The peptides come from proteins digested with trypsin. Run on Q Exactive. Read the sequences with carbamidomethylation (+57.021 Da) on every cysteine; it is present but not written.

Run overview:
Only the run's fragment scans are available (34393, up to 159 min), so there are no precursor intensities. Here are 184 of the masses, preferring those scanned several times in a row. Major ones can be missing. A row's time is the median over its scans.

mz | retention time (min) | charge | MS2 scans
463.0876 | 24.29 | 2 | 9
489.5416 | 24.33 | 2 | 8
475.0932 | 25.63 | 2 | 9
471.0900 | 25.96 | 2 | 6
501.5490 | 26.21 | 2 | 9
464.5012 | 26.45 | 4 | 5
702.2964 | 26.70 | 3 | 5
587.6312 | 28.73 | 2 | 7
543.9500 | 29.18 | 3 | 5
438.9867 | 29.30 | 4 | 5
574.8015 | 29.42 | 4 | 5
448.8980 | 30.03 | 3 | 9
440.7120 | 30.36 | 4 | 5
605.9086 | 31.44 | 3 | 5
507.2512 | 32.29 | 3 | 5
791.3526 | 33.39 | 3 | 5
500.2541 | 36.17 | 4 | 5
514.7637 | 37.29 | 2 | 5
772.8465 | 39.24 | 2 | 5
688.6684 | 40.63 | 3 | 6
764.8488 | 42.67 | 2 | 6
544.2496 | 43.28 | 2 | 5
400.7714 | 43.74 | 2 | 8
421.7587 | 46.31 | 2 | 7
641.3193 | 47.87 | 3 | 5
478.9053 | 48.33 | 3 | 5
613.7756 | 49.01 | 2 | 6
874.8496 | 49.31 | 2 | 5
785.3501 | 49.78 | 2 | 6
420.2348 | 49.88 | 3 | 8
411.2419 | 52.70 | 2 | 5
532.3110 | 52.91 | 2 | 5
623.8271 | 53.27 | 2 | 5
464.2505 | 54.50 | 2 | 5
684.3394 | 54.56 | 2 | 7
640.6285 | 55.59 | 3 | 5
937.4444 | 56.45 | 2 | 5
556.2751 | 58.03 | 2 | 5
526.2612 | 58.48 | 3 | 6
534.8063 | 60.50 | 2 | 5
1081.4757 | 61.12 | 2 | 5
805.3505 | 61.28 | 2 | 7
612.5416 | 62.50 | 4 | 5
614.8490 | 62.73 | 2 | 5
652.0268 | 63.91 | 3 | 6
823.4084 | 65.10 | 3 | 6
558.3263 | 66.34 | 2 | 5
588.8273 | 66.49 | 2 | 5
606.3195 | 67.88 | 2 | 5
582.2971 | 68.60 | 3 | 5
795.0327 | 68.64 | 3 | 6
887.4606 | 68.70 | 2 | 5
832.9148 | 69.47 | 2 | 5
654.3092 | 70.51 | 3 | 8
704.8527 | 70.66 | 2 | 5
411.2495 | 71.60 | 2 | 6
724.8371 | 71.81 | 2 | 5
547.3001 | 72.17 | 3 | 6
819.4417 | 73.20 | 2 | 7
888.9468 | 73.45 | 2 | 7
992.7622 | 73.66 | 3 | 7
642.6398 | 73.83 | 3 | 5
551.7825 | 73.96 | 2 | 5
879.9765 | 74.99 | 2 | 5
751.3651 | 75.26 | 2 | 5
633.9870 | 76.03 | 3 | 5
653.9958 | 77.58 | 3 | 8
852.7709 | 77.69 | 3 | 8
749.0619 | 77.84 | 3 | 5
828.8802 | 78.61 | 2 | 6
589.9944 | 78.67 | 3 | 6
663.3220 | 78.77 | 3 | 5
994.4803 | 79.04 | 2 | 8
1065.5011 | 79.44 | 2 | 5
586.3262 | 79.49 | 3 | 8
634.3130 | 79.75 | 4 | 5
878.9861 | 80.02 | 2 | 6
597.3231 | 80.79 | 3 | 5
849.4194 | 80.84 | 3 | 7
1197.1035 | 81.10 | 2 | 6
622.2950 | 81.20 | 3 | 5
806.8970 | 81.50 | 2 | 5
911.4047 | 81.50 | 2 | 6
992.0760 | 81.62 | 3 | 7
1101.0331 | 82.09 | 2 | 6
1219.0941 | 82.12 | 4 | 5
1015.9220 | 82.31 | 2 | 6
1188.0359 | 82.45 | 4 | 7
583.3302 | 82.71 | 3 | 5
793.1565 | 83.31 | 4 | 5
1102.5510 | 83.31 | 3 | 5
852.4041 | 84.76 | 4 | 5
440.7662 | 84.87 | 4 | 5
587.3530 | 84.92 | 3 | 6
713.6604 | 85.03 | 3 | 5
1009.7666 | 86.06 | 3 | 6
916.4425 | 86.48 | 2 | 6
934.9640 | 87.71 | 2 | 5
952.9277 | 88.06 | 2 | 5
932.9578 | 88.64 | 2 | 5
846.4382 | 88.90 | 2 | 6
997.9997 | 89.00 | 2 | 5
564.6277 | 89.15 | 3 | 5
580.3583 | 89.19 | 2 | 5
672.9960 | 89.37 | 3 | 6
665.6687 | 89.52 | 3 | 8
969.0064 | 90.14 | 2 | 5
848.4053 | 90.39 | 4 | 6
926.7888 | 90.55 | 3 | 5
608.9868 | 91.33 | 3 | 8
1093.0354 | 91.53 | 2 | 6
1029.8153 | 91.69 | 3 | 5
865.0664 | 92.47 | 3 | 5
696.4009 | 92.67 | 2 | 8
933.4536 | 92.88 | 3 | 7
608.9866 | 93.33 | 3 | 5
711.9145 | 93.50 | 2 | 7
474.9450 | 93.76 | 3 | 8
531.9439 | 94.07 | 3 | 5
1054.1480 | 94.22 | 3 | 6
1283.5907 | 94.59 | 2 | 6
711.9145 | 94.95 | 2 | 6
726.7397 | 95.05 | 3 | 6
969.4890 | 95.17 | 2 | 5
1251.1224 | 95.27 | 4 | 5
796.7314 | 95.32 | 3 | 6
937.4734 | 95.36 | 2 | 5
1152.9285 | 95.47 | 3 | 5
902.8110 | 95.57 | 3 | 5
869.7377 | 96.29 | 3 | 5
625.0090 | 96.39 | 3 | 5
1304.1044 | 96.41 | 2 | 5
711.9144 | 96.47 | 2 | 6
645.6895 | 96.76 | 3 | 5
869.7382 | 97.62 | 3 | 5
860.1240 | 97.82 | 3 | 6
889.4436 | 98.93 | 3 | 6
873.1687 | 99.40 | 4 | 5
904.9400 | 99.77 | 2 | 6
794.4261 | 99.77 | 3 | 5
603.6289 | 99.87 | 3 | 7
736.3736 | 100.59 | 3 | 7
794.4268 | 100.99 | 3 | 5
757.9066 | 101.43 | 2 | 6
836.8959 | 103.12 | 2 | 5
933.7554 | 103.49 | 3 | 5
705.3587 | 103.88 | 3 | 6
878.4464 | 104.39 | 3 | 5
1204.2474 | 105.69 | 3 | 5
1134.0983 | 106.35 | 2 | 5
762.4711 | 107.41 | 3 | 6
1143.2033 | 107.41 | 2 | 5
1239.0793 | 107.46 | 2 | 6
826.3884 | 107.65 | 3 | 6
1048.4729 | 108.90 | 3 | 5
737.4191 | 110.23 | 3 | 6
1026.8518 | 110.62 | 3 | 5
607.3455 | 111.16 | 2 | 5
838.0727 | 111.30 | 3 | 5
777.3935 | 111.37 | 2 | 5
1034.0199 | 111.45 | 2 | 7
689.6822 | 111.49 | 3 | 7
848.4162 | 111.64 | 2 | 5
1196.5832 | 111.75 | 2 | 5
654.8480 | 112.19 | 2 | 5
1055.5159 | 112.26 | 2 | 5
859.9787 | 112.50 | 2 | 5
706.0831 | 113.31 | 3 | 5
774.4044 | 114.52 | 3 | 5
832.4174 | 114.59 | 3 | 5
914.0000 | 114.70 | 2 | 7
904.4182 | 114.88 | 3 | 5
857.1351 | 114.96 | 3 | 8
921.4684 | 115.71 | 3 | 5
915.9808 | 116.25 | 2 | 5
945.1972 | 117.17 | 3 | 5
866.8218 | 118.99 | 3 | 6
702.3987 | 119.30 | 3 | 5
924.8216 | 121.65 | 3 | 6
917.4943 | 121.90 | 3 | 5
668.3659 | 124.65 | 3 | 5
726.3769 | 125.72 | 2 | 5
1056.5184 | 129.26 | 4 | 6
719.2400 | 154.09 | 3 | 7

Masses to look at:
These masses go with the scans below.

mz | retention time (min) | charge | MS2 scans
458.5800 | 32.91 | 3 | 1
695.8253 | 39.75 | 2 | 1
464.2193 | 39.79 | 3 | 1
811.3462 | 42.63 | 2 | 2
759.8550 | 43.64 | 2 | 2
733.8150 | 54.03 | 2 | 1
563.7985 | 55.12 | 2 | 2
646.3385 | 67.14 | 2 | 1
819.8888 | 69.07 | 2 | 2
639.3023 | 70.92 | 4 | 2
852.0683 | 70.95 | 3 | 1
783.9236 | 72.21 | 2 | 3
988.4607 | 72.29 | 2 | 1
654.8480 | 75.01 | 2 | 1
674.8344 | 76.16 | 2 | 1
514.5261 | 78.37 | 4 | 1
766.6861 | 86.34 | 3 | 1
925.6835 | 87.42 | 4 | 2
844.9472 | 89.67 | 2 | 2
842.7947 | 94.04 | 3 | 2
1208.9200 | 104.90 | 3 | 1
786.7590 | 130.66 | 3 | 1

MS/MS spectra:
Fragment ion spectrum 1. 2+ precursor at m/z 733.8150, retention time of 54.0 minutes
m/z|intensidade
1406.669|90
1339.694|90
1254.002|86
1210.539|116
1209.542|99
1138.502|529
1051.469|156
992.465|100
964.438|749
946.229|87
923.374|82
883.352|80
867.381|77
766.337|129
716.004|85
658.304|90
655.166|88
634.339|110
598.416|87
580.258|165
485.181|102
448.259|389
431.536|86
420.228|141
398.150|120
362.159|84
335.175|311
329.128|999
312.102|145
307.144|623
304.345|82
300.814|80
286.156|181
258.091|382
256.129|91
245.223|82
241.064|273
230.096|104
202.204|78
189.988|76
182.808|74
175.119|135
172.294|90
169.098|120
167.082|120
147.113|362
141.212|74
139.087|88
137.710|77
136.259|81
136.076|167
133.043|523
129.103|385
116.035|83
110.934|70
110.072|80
Matches: {"CPASSPTWCICK": "99%"}
Peaks accounted for: 329.128 b3 | 964.438 y7 | 307.144 y2 | 1138.502 y9 | 133.043 a1 | 129.103 y1-H2O | 258.091 b2 | 147.113 y1 | 580.258 y4 | 1051.469 y8 | 420.228 y3 | 766.337 y5 | 169.098 internal PA | 398.150 b4-H2O | 1210.539 y10 isotope | 230.096 a2 | 485.181 b5-H2O | 1209.542 y10 | 256.129 internal PAS | 658.304 internal PTWCI | 867.381 y6

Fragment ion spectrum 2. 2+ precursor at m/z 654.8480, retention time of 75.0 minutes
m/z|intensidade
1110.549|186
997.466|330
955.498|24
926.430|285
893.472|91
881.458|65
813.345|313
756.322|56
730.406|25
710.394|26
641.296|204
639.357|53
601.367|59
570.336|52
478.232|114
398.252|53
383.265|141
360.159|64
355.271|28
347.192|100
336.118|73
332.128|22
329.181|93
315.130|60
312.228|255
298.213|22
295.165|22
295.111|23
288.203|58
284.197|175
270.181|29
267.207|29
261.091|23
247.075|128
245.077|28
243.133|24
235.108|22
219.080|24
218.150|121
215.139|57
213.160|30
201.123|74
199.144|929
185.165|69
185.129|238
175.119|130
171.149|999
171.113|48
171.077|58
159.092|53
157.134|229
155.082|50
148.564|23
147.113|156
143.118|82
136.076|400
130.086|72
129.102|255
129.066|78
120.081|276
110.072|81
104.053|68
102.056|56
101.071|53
Matches: {"VVIALGDYMEAK": "99%"}
Peaks accounted for: 171.149 a2 | 199.144 b2 | 136.076 imm Y | 997.466 y9 | 813.345 y7 | 926.430 y8 | 312.228 b3 | 129.102 y1-H2O | 185.129 internal IA | 157.134 internal IA-CO | 641.296 y5 | 1110.549 y10 | 284.197 internal VIA | 147.113 y1 | 383.265 b4 | 218.150 y2 | 478.232 y4 | 347.192 y3 | 329.181 y3-H2O | 143.118 internal LG-CO | 201.123 y2-NH3 | 336.118 internal GDY | 130.086 y1-NH3 | 185.165 internal VI-CO | 104.053 imm M | 102.056 imm E | 756.322 y6 | 171.113 internal LG | 213.160 internal VI | 355.271 a4 | 261.091 internal ME | 295.111 internal YM | 298.213 internal IAL | 332.128 internal MEA

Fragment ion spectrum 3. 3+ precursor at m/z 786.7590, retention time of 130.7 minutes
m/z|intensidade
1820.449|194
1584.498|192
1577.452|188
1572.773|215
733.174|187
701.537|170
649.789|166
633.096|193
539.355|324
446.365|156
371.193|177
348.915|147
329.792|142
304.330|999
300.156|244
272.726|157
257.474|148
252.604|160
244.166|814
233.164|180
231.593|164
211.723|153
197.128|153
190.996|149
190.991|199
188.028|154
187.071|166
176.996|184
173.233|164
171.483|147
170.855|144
Matches: no confident match

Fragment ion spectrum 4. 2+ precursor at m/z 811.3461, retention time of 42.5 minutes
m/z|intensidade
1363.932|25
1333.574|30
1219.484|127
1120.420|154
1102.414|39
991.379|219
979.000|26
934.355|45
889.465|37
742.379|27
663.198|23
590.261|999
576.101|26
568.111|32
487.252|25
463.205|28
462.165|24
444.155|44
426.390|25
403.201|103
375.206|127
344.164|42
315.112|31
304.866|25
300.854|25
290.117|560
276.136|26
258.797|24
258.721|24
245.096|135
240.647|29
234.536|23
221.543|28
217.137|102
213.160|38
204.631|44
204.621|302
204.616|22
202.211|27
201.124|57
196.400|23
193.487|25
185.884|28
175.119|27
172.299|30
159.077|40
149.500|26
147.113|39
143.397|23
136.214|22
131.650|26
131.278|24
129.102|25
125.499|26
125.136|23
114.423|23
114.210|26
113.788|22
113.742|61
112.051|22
Matches: no confident match

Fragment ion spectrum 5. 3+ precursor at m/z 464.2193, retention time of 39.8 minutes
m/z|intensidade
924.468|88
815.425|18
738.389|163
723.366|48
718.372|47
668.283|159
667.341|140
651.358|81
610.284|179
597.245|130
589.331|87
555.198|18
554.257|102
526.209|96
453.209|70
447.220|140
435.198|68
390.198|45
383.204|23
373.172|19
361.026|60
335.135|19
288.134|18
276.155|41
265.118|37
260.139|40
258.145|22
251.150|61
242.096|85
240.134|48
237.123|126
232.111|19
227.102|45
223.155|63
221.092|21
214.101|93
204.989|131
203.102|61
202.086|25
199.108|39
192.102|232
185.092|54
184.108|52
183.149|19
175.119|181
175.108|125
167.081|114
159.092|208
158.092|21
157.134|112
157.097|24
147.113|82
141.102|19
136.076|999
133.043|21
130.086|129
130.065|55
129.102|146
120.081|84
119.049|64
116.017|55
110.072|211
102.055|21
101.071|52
Matches: {"HIDCAAIYGNEK": "99%"}
Peaks accounted for: 136.076 imm Y | 110.072 imm H | 610.284 y5 | 668.283 b6 | 129.102 y1-H2O | 447.220 y4 | 597.245 b5 | 130.086 y1-NH3 | 526.209 b4 | 147.113 y1 | 223.155 a2 | 251.150 b2 | 723.366 y6 | 390.198 y3 | 276.155 y2 | 258.145 y2-H2O | 133.043 imm C(cam) | 102.055 imm E | 221.092 internal YG | 335.135 internal YGN | 373.172 y3-NH3

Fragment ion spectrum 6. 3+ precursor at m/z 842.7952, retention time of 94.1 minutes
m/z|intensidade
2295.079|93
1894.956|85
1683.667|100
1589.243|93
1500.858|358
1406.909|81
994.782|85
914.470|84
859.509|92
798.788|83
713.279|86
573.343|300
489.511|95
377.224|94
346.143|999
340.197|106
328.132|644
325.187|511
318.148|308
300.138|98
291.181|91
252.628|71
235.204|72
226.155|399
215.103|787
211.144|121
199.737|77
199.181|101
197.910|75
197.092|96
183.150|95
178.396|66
Matches: {"[+42.0106]-ATMMPLNPKPFLNGLTGKPVMVK": "90%"}
Peaks accounted for: 346.143 b3 | 215.103 b2 | 328.132 b3-H2O | 325.187 internal PLN | 226.155 internal PK | 1500.858 y14 | 318.148 a3 | 573.343 y5 | 211.144 internal PL | 340.197 internal NPK | 197.092 b2-H2O | 183.150 internal PL-CO | 377.224 y3 | 859.509 y8

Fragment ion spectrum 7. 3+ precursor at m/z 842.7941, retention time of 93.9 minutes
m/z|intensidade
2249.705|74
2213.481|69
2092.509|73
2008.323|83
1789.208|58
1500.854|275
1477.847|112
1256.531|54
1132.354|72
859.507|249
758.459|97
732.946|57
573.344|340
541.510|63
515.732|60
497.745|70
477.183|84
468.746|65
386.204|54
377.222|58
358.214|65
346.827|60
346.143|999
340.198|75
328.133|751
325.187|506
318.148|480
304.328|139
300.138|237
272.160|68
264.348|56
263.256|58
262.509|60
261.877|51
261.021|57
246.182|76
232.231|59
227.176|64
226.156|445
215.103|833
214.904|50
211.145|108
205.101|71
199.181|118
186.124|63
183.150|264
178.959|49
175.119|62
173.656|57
Same precursor as scan 6 and at about the same time. Shared peaks include scan 6's b2, b3, y3, y5, y8 and y14.
Matches: {"[+42.0106]-ATMMPLNPKPFLNGLTGKPVMVK": "90%"}
Peaks accounted for: 346.143 b3 | 215.103 b2 | 328.133 b3-H2O | 325.187 internal PLN | 318.148 a3 | 226.156 internal PK | 573.344 y5 | 1500.854 y14 | 183.150 internal PL-CO | 859.507 y8 | 211.145 internal PL | 758.459 y7 | 477.183 b4 | 246.182 y2 | 340.198 internal NPK | 272.160 internal GLT | 358.214 internal PFL | 186.124 internal GK | 377.222 y3 | 386.204 internal NGLT

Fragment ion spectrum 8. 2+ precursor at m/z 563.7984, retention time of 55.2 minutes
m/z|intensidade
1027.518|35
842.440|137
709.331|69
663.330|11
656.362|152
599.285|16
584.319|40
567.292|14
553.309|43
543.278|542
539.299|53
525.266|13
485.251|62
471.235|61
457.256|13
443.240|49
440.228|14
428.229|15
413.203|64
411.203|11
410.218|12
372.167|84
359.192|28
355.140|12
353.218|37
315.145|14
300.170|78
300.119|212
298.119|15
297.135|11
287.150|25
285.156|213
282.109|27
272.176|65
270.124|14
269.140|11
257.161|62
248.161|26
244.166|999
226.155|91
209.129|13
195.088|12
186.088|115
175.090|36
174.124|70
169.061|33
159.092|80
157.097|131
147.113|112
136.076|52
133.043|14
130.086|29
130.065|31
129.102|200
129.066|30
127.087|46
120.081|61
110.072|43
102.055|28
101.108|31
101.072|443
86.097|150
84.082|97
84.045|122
Matches: {"VGQWLPSDPK": "99%"}
Peaks accounted for: 244.166 y2 | 543.278 y5 | 101.072 imm Q | 285.156 b3 | 300.119 internal PSD | 129.102 a2 | 656.362 y6 | 86.097 imm L/I | 842.440 y7 | 157.097 b2 | 84.045 imm Q-NH3 | 186.088 internal GQ | 147.113 y1 | 84.082 imm K-NH3 | 226.155 y2-H2O | 372.167 internal GQW | 159.092 imm W | 300.170 internal WL | 272.176 internal WL-CO | 413.203 internal LPSD | 485.251 internal GQWL | 257.161 a3 | 471.235 b4 | 443.240 a4 | 584.319 b5 | 1027.518 y9 | 101.108 imm K | 130.086 y1-NH3 | 359.192 y3 | 282.109 internal PSD-H2O | 287.150 internal QW-CO | 428.229 internal QWL | 315.145 internal QW | 567.292 b5-NH3 | 525.266 y5-H2O

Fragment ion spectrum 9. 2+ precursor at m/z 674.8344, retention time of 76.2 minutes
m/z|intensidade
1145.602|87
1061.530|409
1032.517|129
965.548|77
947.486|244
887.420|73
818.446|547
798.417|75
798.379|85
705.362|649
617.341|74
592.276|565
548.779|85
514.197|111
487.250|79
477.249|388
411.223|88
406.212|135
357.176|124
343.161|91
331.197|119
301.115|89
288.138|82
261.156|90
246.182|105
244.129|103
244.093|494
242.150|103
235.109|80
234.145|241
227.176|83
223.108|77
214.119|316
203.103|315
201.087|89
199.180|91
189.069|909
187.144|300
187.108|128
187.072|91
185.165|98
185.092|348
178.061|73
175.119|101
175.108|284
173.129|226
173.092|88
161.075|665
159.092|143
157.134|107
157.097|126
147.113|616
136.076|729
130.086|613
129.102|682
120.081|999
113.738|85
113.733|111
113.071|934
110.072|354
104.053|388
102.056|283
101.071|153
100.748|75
Matches: {"GMVNELLDACVK": "99%"}
Peaks accounted for: 189.069 b2 | 129.102 y1-H2O | 161.075 a2 | 705.362 y6 | 147.113 y1 | 130.086 y1-NH3 | 592.276 y5 | 818.446 y7 | 1061.530 y9 | 104.053 imm M | 477.249 y4 | 102.056 imm E | 947.486 y8 | 406.212 y3 | 357.176 internal NEL | 514.197 b5-NH3 | 246.182 y2 | 343.161 internal VNE | 288.138 b3

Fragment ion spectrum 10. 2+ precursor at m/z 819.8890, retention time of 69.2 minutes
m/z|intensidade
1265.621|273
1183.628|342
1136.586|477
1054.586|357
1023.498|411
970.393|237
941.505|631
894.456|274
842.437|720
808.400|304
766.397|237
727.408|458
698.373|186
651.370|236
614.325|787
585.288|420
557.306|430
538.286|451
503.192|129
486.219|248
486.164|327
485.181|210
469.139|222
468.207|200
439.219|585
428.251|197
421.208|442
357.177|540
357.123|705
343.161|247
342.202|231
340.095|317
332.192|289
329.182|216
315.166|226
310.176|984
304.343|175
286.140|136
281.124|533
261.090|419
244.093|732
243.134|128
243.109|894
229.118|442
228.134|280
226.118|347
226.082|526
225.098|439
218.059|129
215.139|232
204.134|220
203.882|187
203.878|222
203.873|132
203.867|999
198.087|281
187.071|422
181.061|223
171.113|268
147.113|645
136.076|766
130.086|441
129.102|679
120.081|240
Matches: {"QNMELEQDIVEYK": "99%"}
Peaks accounted for: 310.176 y2 | 243.109 b2 | 136.076 imm Y | 357.123 b3-NH3 | 129.102 y1-H2O | 147.113 y1 | 439.219 y3 | 226.082 b2-NH3 | 1136.586 y9 | 538.286 y4 | 421.208 y3-H2O | 130.086 y1-NH3 | 225.098 b2-H2O | 1023.498 y8 | 486.164 b4-NH3 | 894.456 y7 | 1265.621 y10 | 486.219 internal LEQD | 766.397 y6 | 970.393 b8-H2O | 651.370 y5 | 342.202 internal IVE | 485.181 b4-H2O | 503.192 b4
Likely co-fragmented peptide: LGGEVELVDLGPQQGK (2+), giving 171.113 b2 | 204.134 y2 | 228.134 b3 | 332.192 y3 | 357.177 b4 | 557.306 y5 | 585.288 b6 | 614.325 y6 | 698.373 b7 | 727.408 y7 | 842.437 y8 | 941.505 y9 | 1054.586 y10 | 1183.628 y11

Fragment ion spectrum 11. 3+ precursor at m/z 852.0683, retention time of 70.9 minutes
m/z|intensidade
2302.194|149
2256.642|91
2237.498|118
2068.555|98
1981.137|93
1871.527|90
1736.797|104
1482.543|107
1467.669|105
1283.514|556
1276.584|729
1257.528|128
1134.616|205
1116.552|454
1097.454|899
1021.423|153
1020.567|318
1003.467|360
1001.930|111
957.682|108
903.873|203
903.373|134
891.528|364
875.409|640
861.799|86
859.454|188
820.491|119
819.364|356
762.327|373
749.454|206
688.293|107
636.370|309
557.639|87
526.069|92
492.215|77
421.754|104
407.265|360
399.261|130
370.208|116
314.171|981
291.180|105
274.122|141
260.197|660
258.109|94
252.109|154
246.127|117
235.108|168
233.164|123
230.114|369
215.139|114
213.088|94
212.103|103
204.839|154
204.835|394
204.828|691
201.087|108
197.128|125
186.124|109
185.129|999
Matches: {"FDEGRVDYDGEHNEAAITQFIK": "99%"}
Peaks accounted for: 1097.454 b9 | 260.197 y2 | 1283.514 b11 | 891.528 y8 | 407.265 y3 | 819.364 b7 | 1020.567 y9 | 636.370 y5 | 749.454 y6 | 1134.616 y10 | 903.873 b16^2 isotope | 235.108 a2 | 903.373 b16^2 | 820.491 y7 | 1001.930 b18-NH3^2

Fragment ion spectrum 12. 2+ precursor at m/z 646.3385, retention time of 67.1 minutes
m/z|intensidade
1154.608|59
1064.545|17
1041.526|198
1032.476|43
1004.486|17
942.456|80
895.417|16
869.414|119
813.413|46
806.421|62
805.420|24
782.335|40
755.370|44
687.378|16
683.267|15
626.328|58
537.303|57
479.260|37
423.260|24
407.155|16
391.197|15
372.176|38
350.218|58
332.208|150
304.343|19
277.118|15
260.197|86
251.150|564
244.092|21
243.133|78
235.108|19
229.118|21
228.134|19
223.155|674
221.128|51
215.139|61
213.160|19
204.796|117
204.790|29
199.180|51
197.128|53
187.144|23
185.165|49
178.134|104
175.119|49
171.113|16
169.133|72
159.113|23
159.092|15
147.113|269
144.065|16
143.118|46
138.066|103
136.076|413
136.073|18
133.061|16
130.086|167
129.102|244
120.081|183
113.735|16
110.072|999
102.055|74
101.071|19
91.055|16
Matches: {"HLVEFENYLK": "99%"}
Peaks accounted for: 110.072 imm H | 223.155 a2 | 251.150 b2 | 136.076 imm Y | 147.113 y1 | 129.102 y1-H2O | 1041.526 y8 | 120.081 imm F | 130.086 y1-NH3 | 332.208 b3-H2O | 869.414 b7 | 260.197 y2 | 942.456 y7 | 102.055 imm E | 1154.608 y9 | 626.328 b5 | 350.218 b3 | 537.303 y4 | 185.165 internal LV-CO | 813.413 y6 | 755.370 b6 | 1032.476 b8 | 479.260 b4 | 423.260 y3 | 229.118 internal VE | 244.092 internal EN | 213.160 internal LV | 1004.486 a8 | 407.155 internal ENY | 391.197 internal NYL | 277.118 internal EF

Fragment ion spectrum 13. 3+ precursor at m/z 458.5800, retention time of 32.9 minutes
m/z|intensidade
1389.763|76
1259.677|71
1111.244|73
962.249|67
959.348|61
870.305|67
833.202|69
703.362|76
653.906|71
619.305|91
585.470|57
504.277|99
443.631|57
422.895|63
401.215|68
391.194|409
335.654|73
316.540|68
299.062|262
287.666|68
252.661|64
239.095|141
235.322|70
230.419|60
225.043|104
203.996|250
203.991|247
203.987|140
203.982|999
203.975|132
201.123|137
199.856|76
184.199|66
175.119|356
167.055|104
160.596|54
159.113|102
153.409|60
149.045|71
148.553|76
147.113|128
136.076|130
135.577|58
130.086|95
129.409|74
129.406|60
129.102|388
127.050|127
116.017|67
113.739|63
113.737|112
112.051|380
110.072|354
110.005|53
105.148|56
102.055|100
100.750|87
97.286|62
Matches: no peptide assigned

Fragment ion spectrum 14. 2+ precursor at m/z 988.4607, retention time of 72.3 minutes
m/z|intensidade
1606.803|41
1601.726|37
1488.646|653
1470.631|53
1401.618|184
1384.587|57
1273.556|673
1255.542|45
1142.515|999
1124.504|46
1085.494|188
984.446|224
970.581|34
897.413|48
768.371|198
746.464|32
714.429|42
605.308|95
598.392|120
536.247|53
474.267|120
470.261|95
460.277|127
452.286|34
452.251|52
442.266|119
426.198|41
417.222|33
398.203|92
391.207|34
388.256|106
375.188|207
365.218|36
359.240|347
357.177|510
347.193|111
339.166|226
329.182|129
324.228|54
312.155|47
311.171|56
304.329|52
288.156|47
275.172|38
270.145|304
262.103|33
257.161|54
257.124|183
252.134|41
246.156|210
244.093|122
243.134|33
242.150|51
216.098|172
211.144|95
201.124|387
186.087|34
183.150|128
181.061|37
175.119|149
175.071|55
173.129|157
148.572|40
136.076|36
Matches: {"ISSSISQMGTSEYMDIAR": "99%"}
Peaks accounted for: 1142.515 y10 | 1273.556 y11 | 1488.646 y13 | 357.177 b4-H2O | 201.124 b2 | 359.240 y3 | 270.145 b3-H2O | 984.446 y8 | 246.156 y2 | 375.188 b4 | 768.371 y6 | 1085.494 y9 | 1401.618 y12 | 216.098 internal SQ | 173.129 a2 | 175.119 y1 | 329.182 internal ISQ | 244.093 internal SSS-H2O | 474.267 y4 | 347.193 a4 | 605.308 y5 | 470.261 b5-H2O | 1384.587 y12-NH3 | 311.171 internal ISQ-H2O | 175.071 internal SS | 1470.631 y13-H2O | 897.413 y7 | 288.156 b3 | 1124.504 y10-H2O | 1255.542 y11-H2O | 1601.726 y14 | 136.076 imm Y | 262.103 internal SSS

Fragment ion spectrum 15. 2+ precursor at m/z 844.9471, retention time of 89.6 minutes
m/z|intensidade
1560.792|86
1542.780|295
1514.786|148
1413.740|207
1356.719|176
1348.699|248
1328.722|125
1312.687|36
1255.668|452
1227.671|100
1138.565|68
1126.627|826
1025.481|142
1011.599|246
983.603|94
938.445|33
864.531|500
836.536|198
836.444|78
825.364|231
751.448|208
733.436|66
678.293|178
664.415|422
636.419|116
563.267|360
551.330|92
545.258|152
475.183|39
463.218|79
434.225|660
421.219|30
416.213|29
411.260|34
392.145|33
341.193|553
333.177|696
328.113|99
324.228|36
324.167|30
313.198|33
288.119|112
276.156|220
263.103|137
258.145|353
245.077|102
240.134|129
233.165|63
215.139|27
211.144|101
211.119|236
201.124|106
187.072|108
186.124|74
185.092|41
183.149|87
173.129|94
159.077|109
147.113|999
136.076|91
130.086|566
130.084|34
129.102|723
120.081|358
Matches: {"[+42.0106]-AARPLISIFDETGEK": "99%"}
Peaks accounted for: 147.113 y1 | 1126.627 b10 | 129.102 y1-H2O | 333.177 y3 | 434.225 y4 | 130.086 y1-NH3 | 341.193 b3 | 864.531 b8 | 1255.668 b11 | 664.415 b6 | 563.267 y5 | 120.081 imm F | 258.145 y2-H2O | 1542.780 b14 | 1348.699 y12 | 1011.599 b9 | 825.364 y7 | 276.156 y2 | 751.448 b7 | 1413.740 b13 | 836.536 a8 | 678.293 y6 | 1356.719 b12 | 545.258 y5-H2O | 1514.786 a14 | 1025.481 y9 | 263.103 internal FD | 1328.722 a12 | 636.419 a6 | 288.119 internal ETG | 159.077 internal TG | 187.072 internal GE | 201.124 internal IS | 245.077 internal DE | 211.144 internal PL | 1227.671 a11 | 983.603 a9 | 173.129 internal IS-CO | 551.330 b5 | 183.149 internal PL-CO | 463.218 internal SIFD | 1138.565 y10 | 733.436 b7-H2O | 185.092 b2 | 324.228 internal PLI | 411.260 internal PLIS | 313.198 a3 | 938.445 y8 | 392.145 internal FDE | 421.219 b4-NH3 | 324.167 b3-NH3 | 416.213 y4-H2O

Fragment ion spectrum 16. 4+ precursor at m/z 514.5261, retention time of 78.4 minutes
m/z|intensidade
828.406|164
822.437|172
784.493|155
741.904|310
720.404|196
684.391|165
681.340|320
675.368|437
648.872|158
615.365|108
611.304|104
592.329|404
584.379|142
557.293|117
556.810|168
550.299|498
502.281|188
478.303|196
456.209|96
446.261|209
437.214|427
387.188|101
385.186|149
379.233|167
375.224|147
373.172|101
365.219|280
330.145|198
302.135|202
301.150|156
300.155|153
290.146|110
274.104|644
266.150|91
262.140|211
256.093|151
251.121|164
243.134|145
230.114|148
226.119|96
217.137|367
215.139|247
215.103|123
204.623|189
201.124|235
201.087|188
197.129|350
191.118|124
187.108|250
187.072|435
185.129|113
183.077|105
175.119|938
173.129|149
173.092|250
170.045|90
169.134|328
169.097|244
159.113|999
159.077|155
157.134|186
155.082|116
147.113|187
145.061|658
Matches: {"SGQ[+0.9840]LSVDAIAFGHRLPMVR": "98%"}
Peaks accounted for: 175.119 y1 | 145.061 b2 | 274.104 b3 | 592.329 y10^2 | 741.904 y13^2 | 302.135 internal SVD | 502.281 y4 | 556.810 y9^2 | 684.391 y12^2 | 648.872 y11^2 | 300.155 internal GQ[+0.9840]L | 256.093 b3-H2O | 243.134 y4-NH3^2 | 615.365 y5 | 373.172 internal SVDA | 387.188 b4 | 456.209 b5-H2O

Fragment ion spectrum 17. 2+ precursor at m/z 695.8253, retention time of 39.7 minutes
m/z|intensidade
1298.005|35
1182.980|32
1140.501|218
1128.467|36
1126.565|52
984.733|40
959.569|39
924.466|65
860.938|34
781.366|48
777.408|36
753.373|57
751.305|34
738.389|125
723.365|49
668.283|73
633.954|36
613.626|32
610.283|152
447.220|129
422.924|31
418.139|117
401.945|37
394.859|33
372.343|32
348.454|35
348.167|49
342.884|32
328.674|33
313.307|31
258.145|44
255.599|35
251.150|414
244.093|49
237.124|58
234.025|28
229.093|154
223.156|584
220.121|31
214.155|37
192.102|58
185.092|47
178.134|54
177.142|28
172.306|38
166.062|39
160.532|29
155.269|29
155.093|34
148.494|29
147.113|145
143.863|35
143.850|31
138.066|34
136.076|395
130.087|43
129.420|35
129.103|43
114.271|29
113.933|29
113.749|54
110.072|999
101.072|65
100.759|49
The same neutral mass as scan 5, in a different charge state and at about the same time. The peaks in common include scan 5's b2, b6, y1, y4, y5 and y6.
Matches: {"HIDCAAIYGNEK": "90%"}
Peaks accounted for: 110.072 imm H | 223.156 a2 | 251.150 b2 | 136.076 imm Y | 1140.501 y10 | 610.283 y5 | 147.113 y1 | 447.220 y4 | 418.139 internal DCAA | 668.283 b6 | 753.373 a7 | 723.365 y6 | 348.167 b3-H2O | 244.093 internal NE | 781.366 b7 | 258.145 y2-H2O | 130.087 y1-NH3 | 129.103 y1-H2O

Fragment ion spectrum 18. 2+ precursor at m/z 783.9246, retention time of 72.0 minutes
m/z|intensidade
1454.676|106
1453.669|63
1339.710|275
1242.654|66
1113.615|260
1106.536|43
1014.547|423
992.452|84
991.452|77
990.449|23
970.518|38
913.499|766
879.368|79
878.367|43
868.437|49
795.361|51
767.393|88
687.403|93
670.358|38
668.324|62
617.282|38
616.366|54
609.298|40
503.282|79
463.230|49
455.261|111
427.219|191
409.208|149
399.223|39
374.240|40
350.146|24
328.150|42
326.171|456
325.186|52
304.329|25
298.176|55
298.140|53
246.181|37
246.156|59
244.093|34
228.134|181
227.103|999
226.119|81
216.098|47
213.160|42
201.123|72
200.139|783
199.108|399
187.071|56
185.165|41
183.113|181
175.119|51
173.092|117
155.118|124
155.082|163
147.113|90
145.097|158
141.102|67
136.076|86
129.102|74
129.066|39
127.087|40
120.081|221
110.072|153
Matches: {"NLPEVTPEALEQVK": "99%"}
Peaks accounted for: 200.139 a2 | 913.499 y8 | 326.171 internal PEV | 1014.547 y9 | 1339.710 y12 | 1113.615 y10 | 427.219 internal PEVT | 228.134 b2 | 687.403 y6 | 147.113 y1 | 503.282 y4 | 129.102 y1-H2O | 1242.654 y11 | 668.324 internal PEALEQ | 298.176 internal VTP | 616.366 y5 | 298.140 internal PEA | 325.186 b3 | 328.150 internal TPE | 374.240 y3 | 670.358 y12^2 | 246.181 y2

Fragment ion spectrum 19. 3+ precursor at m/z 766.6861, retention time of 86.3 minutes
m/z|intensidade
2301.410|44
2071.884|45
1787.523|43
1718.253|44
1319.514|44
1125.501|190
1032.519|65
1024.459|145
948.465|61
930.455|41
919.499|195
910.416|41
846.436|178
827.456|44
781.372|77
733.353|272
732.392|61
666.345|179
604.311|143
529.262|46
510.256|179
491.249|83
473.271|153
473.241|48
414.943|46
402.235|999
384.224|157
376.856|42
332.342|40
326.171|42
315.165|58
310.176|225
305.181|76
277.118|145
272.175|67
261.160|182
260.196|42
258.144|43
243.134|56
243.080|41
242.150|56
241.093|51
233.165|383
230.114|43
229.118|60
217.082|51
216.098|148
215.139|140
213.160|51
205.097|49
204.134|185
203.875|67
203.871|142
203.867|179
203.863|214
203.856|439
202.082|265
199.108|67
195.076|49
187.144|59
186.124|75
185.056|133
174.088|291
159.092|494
Matches: {"NSGGGAYNHNFFWLEMAPTGK": "90%"}
Peaks accounted for: 402.235 y4 | 159.092 imm W | 174.088 a2 | 733.353 y7 | 202.082 b2 | 204.134 y2 | 846.436 y8 | 384.224 y4-H2O | 473.271 y5 | 604.311 y6 | 215.139 internal LE-CO | 185.056 b2-NH3 | 305.181 y3 | 186.124 y2-H2O | 199.108 internal PT | 1032.519 y9 | 243.134 internal LE | 241.093 b3-H2O

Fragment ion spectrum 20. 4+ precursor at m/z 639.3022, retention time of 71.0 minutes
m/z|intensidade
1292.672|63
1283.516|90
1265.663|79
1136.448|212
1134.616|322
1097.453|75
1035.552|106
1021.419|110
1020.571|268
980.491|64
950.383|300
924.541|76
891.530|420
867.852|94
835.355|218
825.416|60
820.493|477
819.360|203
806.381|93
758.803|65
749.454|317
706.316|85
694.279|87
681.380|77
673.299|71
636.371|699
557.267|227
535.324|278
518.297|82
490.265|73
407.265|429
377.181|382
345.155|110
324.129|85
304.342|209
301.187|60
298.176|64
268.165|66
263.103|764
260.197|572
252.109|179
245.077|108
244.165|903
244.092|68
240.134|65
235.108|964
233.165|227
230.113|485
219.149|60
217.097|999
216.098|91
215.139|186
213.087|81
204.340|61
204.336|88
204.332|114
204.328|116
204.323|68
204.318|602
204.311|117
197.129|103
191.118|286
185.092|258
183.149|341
The same neutral mass as scan 11, at another charge and at about the same time. The peaks in common include scan 11's y2, y3, y5, y6, y7, y8, y9 and y10.
Matches: {"FDEGRVDYDGEHNEAAITQFIK": "99%"}
Peaks accounted for: 235.108 a2 | 263.103 b2 | 636.371 y5 | 260.197 y2 | 230.113 internal TQ | 820.493 y7 | 407.265 y3 | 891.530 y8 | 377.181 internal TQF | 1134.616 y10 | 749.454 y6 | 535.324 y4 | 1020.571 y9 | 819.360 b7 | 215.139 internal IT | 252.109 internal HN | 245.077 internal DE | 197.129 internal IT-H2O | 867.852 b15^2 | 216.098 internal NE-CO | 1283.516 b11 | 324.129 internal GEH | 518.297 y4-NH3 | 1097.453 b9 | 490.265 internal ITQF | 244.092 internal NE | 268.165 y4^2 | 758.803 b13-H2O^2

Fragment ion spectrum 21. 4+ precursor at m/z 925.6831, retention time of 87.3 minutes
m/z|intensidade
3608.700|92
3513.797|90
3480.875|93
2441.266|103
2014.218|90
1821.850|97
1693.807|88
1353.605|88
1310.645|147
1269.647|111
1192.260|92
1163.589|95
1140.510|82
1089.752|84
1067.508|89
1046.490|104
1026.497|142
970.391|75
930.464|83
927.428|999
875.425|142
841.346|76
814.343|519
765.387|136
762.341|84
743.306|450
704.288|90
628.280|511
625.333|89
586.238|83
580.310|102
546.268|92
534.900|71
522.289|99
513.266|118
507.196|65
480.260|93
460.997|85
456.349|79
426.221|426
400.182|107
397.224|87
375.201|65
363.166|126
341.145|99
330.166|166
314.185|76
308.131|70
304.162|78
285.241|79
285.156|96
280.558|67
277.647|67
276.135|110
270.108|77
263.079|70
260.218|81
Matches: {"AFGSQGVDIGNLNFPDGATFDHEGNLVLADSDNHR": "90%"}
Peaks accounted for: 927.428 y8 | 814.343 y7 | 628.280 y5 | 743.306 y6 | 426.221 y3 | 1310.645 y12 | 1026.497 y9 | 875.425 b9 | 363.166 b4 | 276.135 b3 | 400.182 internal QGVD | 1046.490 b11 | 341.145 internal PDGA | 285.156 internal QGV | 762.341 b8 | 1140.510 y21^2 | 270.108 internal PDG | 375.201 internal LNF

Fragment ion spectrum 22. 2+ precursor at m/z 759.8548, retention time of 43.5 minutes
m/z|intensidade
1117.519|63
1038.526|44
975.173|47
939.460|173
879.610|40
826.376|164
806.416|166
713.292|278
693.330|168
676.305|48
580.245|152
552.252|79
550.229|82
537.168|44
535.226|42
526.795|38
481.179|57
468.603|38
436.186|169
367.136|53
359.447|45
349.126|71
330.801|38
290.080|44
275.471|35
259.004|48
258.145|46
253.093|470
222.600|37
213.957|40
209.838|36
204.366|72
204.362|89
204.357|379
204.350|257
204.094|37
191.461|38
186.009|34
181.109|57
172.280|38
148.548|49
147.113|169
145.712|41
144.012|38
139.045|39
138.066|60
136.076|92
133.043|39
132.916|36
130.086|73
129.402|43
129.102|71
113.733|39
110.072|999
Matches: {"HDNNVLIYNCEK": "99%"}
Peaks accounted for: 110.072 imm H | 253.093 b2 | 713.292 y5 | 939.460 y7 | 147.113 y1 | 436.186 y3 | 693.330 b6 | 806.416 b7 | 826.376 y6 | 580.245 b5 | 136.076 imm Y | 550.229 y4 | 552.252 a5 | 130.086 y1-NH3 | 129.102 y1-H2O | 349.126 b3-H2O | 481.179 b4 | 367.136 b3 | 676.305 b6-NH3 | 258.145 y2-H2O | 1038.526 y8 | 290.080 internal CE | 133.043 imm C(cam)

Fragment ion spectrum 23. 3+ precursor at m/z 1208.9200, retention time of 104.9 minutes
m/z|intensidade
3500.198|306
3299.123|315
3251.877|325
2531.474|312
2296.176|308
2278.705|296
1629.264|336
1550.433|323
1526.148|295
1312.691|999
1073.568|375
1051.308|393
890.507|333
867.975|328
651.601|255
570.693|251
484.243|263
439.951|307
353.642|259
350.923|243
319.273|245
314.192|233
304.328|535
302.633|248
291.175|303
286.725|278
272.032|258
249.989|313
Matches: no reliable match

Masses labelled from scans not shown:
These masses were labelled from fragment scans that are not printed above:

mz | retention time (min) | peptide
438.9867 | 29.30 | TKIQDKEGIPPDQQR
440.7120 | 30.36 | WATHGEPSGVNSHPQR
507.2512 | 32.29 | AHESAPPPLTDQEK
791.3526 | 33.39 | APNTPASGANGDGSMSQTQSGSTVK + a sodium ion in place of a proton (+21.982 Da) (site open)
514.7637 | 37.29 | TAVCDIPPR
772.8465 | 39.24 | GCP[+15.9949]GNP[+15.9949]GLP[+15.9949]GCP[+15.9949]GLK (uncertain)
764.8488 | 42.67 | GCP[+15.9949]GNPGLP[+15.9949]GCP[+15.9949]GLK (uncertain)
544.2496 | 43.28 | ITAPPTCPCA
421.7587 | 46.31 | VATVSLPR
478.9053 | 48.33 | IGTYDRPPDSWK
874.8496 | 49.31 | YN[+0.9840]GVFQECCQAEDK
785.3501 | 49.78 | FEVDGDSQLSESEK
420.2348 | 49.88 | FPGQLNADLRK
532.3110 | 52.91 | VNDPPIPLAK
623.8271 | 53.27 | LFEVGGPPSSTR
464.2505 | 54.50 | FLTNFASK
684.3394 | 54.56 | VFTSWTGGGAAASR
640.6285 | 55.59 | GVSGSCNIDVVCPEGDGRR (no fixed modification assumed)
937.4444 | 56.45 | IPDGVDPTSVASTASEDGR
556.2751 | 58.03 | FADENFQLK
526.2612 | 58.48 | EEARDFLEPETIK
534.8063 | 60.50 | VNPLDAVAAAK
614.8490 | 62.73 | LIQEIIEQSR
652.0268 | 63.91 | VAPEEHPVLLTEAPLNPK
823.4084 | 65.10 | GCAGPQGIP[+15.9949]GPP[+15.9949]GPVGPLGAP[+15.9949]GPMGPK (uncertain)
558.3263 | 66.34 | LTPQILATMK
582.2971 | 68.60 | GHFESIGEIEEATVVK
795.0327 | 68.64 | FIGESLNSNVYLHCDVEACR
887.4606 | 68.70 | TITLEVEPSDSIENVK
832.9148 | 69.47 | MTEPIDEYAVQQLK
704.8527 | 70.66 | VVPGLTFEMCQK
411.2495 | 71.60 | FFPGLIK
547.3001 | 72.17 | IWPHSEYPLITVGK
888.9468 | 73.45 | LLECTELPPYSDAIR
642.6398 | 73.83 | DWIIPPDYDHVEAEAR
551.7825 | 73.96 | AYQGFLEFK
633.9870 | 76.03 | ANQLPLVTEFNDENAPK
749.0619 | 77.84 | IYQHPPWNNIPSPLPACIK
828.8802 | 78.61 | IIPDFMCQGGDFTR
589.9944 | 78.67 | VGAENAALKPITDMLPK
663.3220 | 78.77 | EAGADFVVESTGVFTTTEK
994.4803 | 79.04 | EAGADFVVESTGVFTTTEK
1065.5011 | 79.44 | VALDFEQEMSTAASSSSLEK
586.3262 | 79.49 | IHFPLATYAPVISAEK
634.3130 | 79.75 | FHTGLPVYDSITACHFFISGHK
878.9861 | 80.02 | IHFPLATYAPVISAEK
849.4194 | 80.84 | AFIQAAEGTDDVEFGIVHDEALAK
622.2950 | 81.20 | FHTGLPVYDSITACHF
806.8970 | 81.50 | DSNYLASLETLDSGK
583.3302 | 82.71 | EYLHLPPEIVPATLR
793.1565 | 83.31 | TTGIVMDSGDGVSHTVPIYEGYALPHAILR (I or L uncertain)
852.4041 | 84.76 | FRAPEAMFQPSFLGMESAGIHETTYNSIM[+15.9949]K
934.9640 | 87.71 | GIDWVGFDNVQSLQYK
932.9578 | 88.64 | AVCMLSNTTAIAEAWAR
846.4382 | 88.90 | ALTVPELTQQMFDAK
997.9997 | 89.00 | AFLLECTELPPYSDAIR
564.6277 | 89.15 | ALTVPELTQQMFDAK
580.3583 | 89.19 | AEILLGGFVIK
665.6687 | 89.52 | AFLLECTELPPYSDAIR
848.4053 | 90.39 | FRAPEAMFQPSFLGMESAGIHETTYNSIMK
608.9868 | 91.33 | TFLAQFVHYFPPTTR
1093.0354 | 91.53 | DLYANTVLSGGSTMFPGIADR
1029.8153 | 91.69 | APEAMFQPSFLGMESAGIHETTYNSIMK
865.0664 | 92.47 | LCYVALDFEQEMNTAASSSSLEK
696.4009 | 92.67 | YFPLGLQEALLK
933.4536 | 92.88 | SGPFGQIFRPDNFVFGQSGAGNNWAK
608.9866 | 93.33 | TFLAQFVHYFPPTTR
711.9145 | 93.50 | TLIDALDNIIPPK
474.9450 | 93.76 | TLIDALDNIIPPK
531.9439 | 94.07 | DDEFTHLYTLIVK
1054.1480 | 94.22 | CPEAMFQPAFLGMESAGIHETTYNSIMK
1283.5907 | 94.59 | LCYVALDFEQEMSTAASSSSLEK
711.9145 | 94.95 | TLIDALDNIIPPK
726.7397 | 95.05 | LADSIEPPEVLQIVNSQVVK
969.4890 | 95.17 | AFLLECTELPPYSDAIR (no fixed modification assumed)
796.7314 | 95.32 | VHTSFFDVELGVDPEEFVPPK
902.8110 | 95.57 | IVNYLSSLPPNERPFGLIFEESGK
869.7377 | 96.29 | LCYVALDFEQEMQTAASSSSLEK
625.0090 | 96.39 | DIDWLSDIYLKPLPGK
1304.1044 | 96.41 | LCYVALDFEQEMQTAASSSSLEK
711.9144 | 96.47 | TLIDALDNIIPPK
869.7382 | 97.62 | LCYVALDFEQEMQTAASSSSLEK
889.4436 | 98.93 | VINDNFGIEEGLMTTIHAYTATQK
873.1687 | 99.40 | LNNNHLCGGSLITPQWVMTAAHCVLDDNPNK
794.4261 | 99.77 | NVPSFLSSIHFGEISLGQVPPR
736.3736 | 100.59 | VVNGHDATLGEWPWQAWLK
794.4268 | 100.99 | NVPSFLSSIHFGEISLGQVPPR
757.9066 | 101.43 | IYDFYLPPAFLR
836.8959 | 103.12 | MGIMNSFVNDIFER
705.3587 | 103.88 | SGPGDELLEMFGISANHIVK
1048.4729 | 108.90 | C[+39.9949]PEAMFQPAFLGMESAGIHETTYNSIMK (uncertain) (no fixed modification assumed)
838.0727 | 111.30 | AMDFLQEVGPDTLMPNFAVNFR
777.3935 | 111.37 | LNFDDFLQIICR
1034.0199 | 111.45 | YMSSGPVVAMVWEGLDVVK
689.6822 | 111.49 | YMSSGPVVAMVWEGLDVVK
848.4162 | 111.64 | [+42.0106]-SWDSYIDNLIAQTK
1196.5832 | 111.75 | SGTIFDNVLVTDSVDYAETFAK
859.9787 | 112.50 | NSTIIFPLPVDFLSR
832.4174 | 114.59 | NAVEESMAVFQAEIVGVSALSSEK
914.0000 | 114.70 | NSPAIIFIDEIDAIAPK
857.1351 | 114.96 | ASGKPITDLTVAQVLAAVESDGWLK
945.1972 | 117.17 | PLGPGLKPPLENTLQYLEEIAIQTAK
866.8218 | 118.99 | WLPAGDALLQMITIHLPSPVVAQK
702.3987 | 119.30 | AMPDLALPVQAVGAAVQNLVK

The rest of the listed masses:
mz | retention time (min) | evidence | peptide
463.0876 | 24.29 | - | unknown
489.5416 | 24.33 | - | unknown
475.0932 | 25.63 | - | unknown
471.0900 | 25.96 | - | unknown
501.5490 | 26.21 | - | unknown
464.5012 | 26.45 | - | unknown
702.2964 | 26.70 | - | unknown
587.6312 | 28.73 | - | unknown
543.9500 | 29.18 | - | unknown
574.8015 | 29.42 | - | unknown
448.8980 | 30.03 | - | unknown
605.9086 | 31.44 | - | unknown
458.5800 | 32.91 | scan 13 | unknown
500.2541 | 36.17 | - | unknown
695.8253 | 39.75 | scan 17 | HIDCAAIYGNEK
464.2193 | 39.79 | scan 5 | HIDCAAIYGNEK
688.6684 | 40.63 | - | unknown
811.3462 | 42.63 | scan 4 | unknown
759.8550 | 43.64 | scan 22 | HDNNVLIYNCEK
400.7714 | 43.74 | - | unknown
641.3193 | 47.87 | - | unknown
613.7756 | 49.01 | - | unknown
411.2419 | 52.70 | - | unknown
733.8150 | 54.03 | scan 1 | CPASSPTWCICK
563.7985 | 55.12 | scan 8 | VGQWLPSDPK
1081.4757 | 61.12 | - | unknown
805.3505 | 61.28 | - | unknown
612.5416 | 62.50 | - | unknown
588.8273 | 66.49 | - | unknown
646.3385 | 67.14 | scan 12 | HLVEFENYLK
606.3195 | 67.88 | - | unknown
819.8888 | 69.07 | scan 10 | QNMELEQDIVEYK
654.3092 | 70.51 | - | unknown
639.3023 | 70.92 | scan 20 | FDEGRVDYDGEHNEAAITQFIK
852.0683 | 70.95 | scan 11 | FDEGRVDYDGEHNEAAITQFIK
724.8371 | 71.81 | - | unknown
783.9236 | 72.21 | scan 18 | NLPEVTPEALEQVK
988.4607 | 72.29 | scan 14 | ISSSISQMGTSEYMDIAR
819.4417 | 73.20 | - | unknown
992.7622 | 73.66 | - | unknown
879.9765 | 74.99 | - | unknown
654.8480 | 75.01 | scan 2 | VVIALGDYMEAK
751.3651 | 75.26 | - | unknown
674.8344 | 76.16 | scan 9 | GMVNELLDACVK
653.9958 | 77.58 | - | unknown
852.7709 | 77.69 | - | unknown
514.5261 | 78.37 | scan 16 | SGQ[+0.9840]LSVDAIAFGHRLPMVR
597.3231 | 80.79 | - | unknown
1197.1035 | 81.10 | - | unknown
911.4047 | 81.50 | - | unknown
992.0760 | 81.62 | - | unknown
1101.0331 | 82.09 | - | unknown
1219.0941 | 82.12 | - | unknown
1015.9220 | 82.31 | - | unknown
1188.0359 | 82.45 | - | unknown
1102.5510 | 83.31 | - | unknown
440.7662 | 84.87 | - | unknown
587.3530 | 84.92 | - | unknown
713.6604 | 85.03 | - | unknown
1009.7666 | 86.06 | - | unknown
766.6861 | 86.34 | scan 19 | NSGGGAYNHNFFWLEMAPTGK
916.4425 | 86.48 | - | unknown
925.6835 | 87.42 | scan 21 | AFGSQGVDIGNLNFPDGATFDHEGNLVLADSDNHR
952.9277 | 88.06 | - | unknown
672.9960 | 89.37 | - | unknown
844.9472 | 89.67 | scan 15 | [+42.0106]-AARPLISIFDETGEK
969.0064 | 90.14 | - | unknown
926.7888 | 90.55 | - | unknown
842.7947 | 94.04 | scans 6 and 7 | [+42.0106]-ATMMPLNPKPFLNGLTGKPVMVK
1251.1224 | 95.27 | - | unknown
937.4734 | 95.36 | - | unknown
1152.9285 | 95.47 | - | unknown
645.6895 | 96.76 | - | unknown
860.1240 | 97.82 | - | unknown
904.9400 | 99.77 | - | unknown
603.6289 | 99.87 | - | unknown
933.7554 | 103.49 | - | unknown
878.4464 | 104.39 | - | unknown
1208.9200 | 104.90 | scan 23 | unknown
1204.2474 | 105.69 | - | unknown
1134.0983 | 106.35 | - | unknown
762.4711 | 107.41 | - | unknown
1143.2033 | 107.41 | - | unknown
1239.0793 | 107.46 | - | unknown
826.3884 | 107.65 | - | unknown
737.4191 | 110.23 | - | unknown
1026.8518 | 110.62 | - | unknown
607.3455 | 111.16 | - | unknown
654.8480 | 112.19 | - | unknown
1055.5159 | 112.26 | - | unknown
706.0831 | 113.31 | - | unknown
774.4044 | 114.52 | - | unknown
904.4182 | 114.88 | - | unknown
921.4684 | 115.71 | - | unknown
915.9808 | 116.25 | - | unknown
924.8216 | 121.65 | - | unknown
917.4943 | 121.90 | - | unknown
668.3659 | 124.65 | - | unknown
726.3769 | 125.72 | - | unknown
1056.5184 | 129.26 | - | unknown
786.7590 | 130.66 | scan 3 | unknown
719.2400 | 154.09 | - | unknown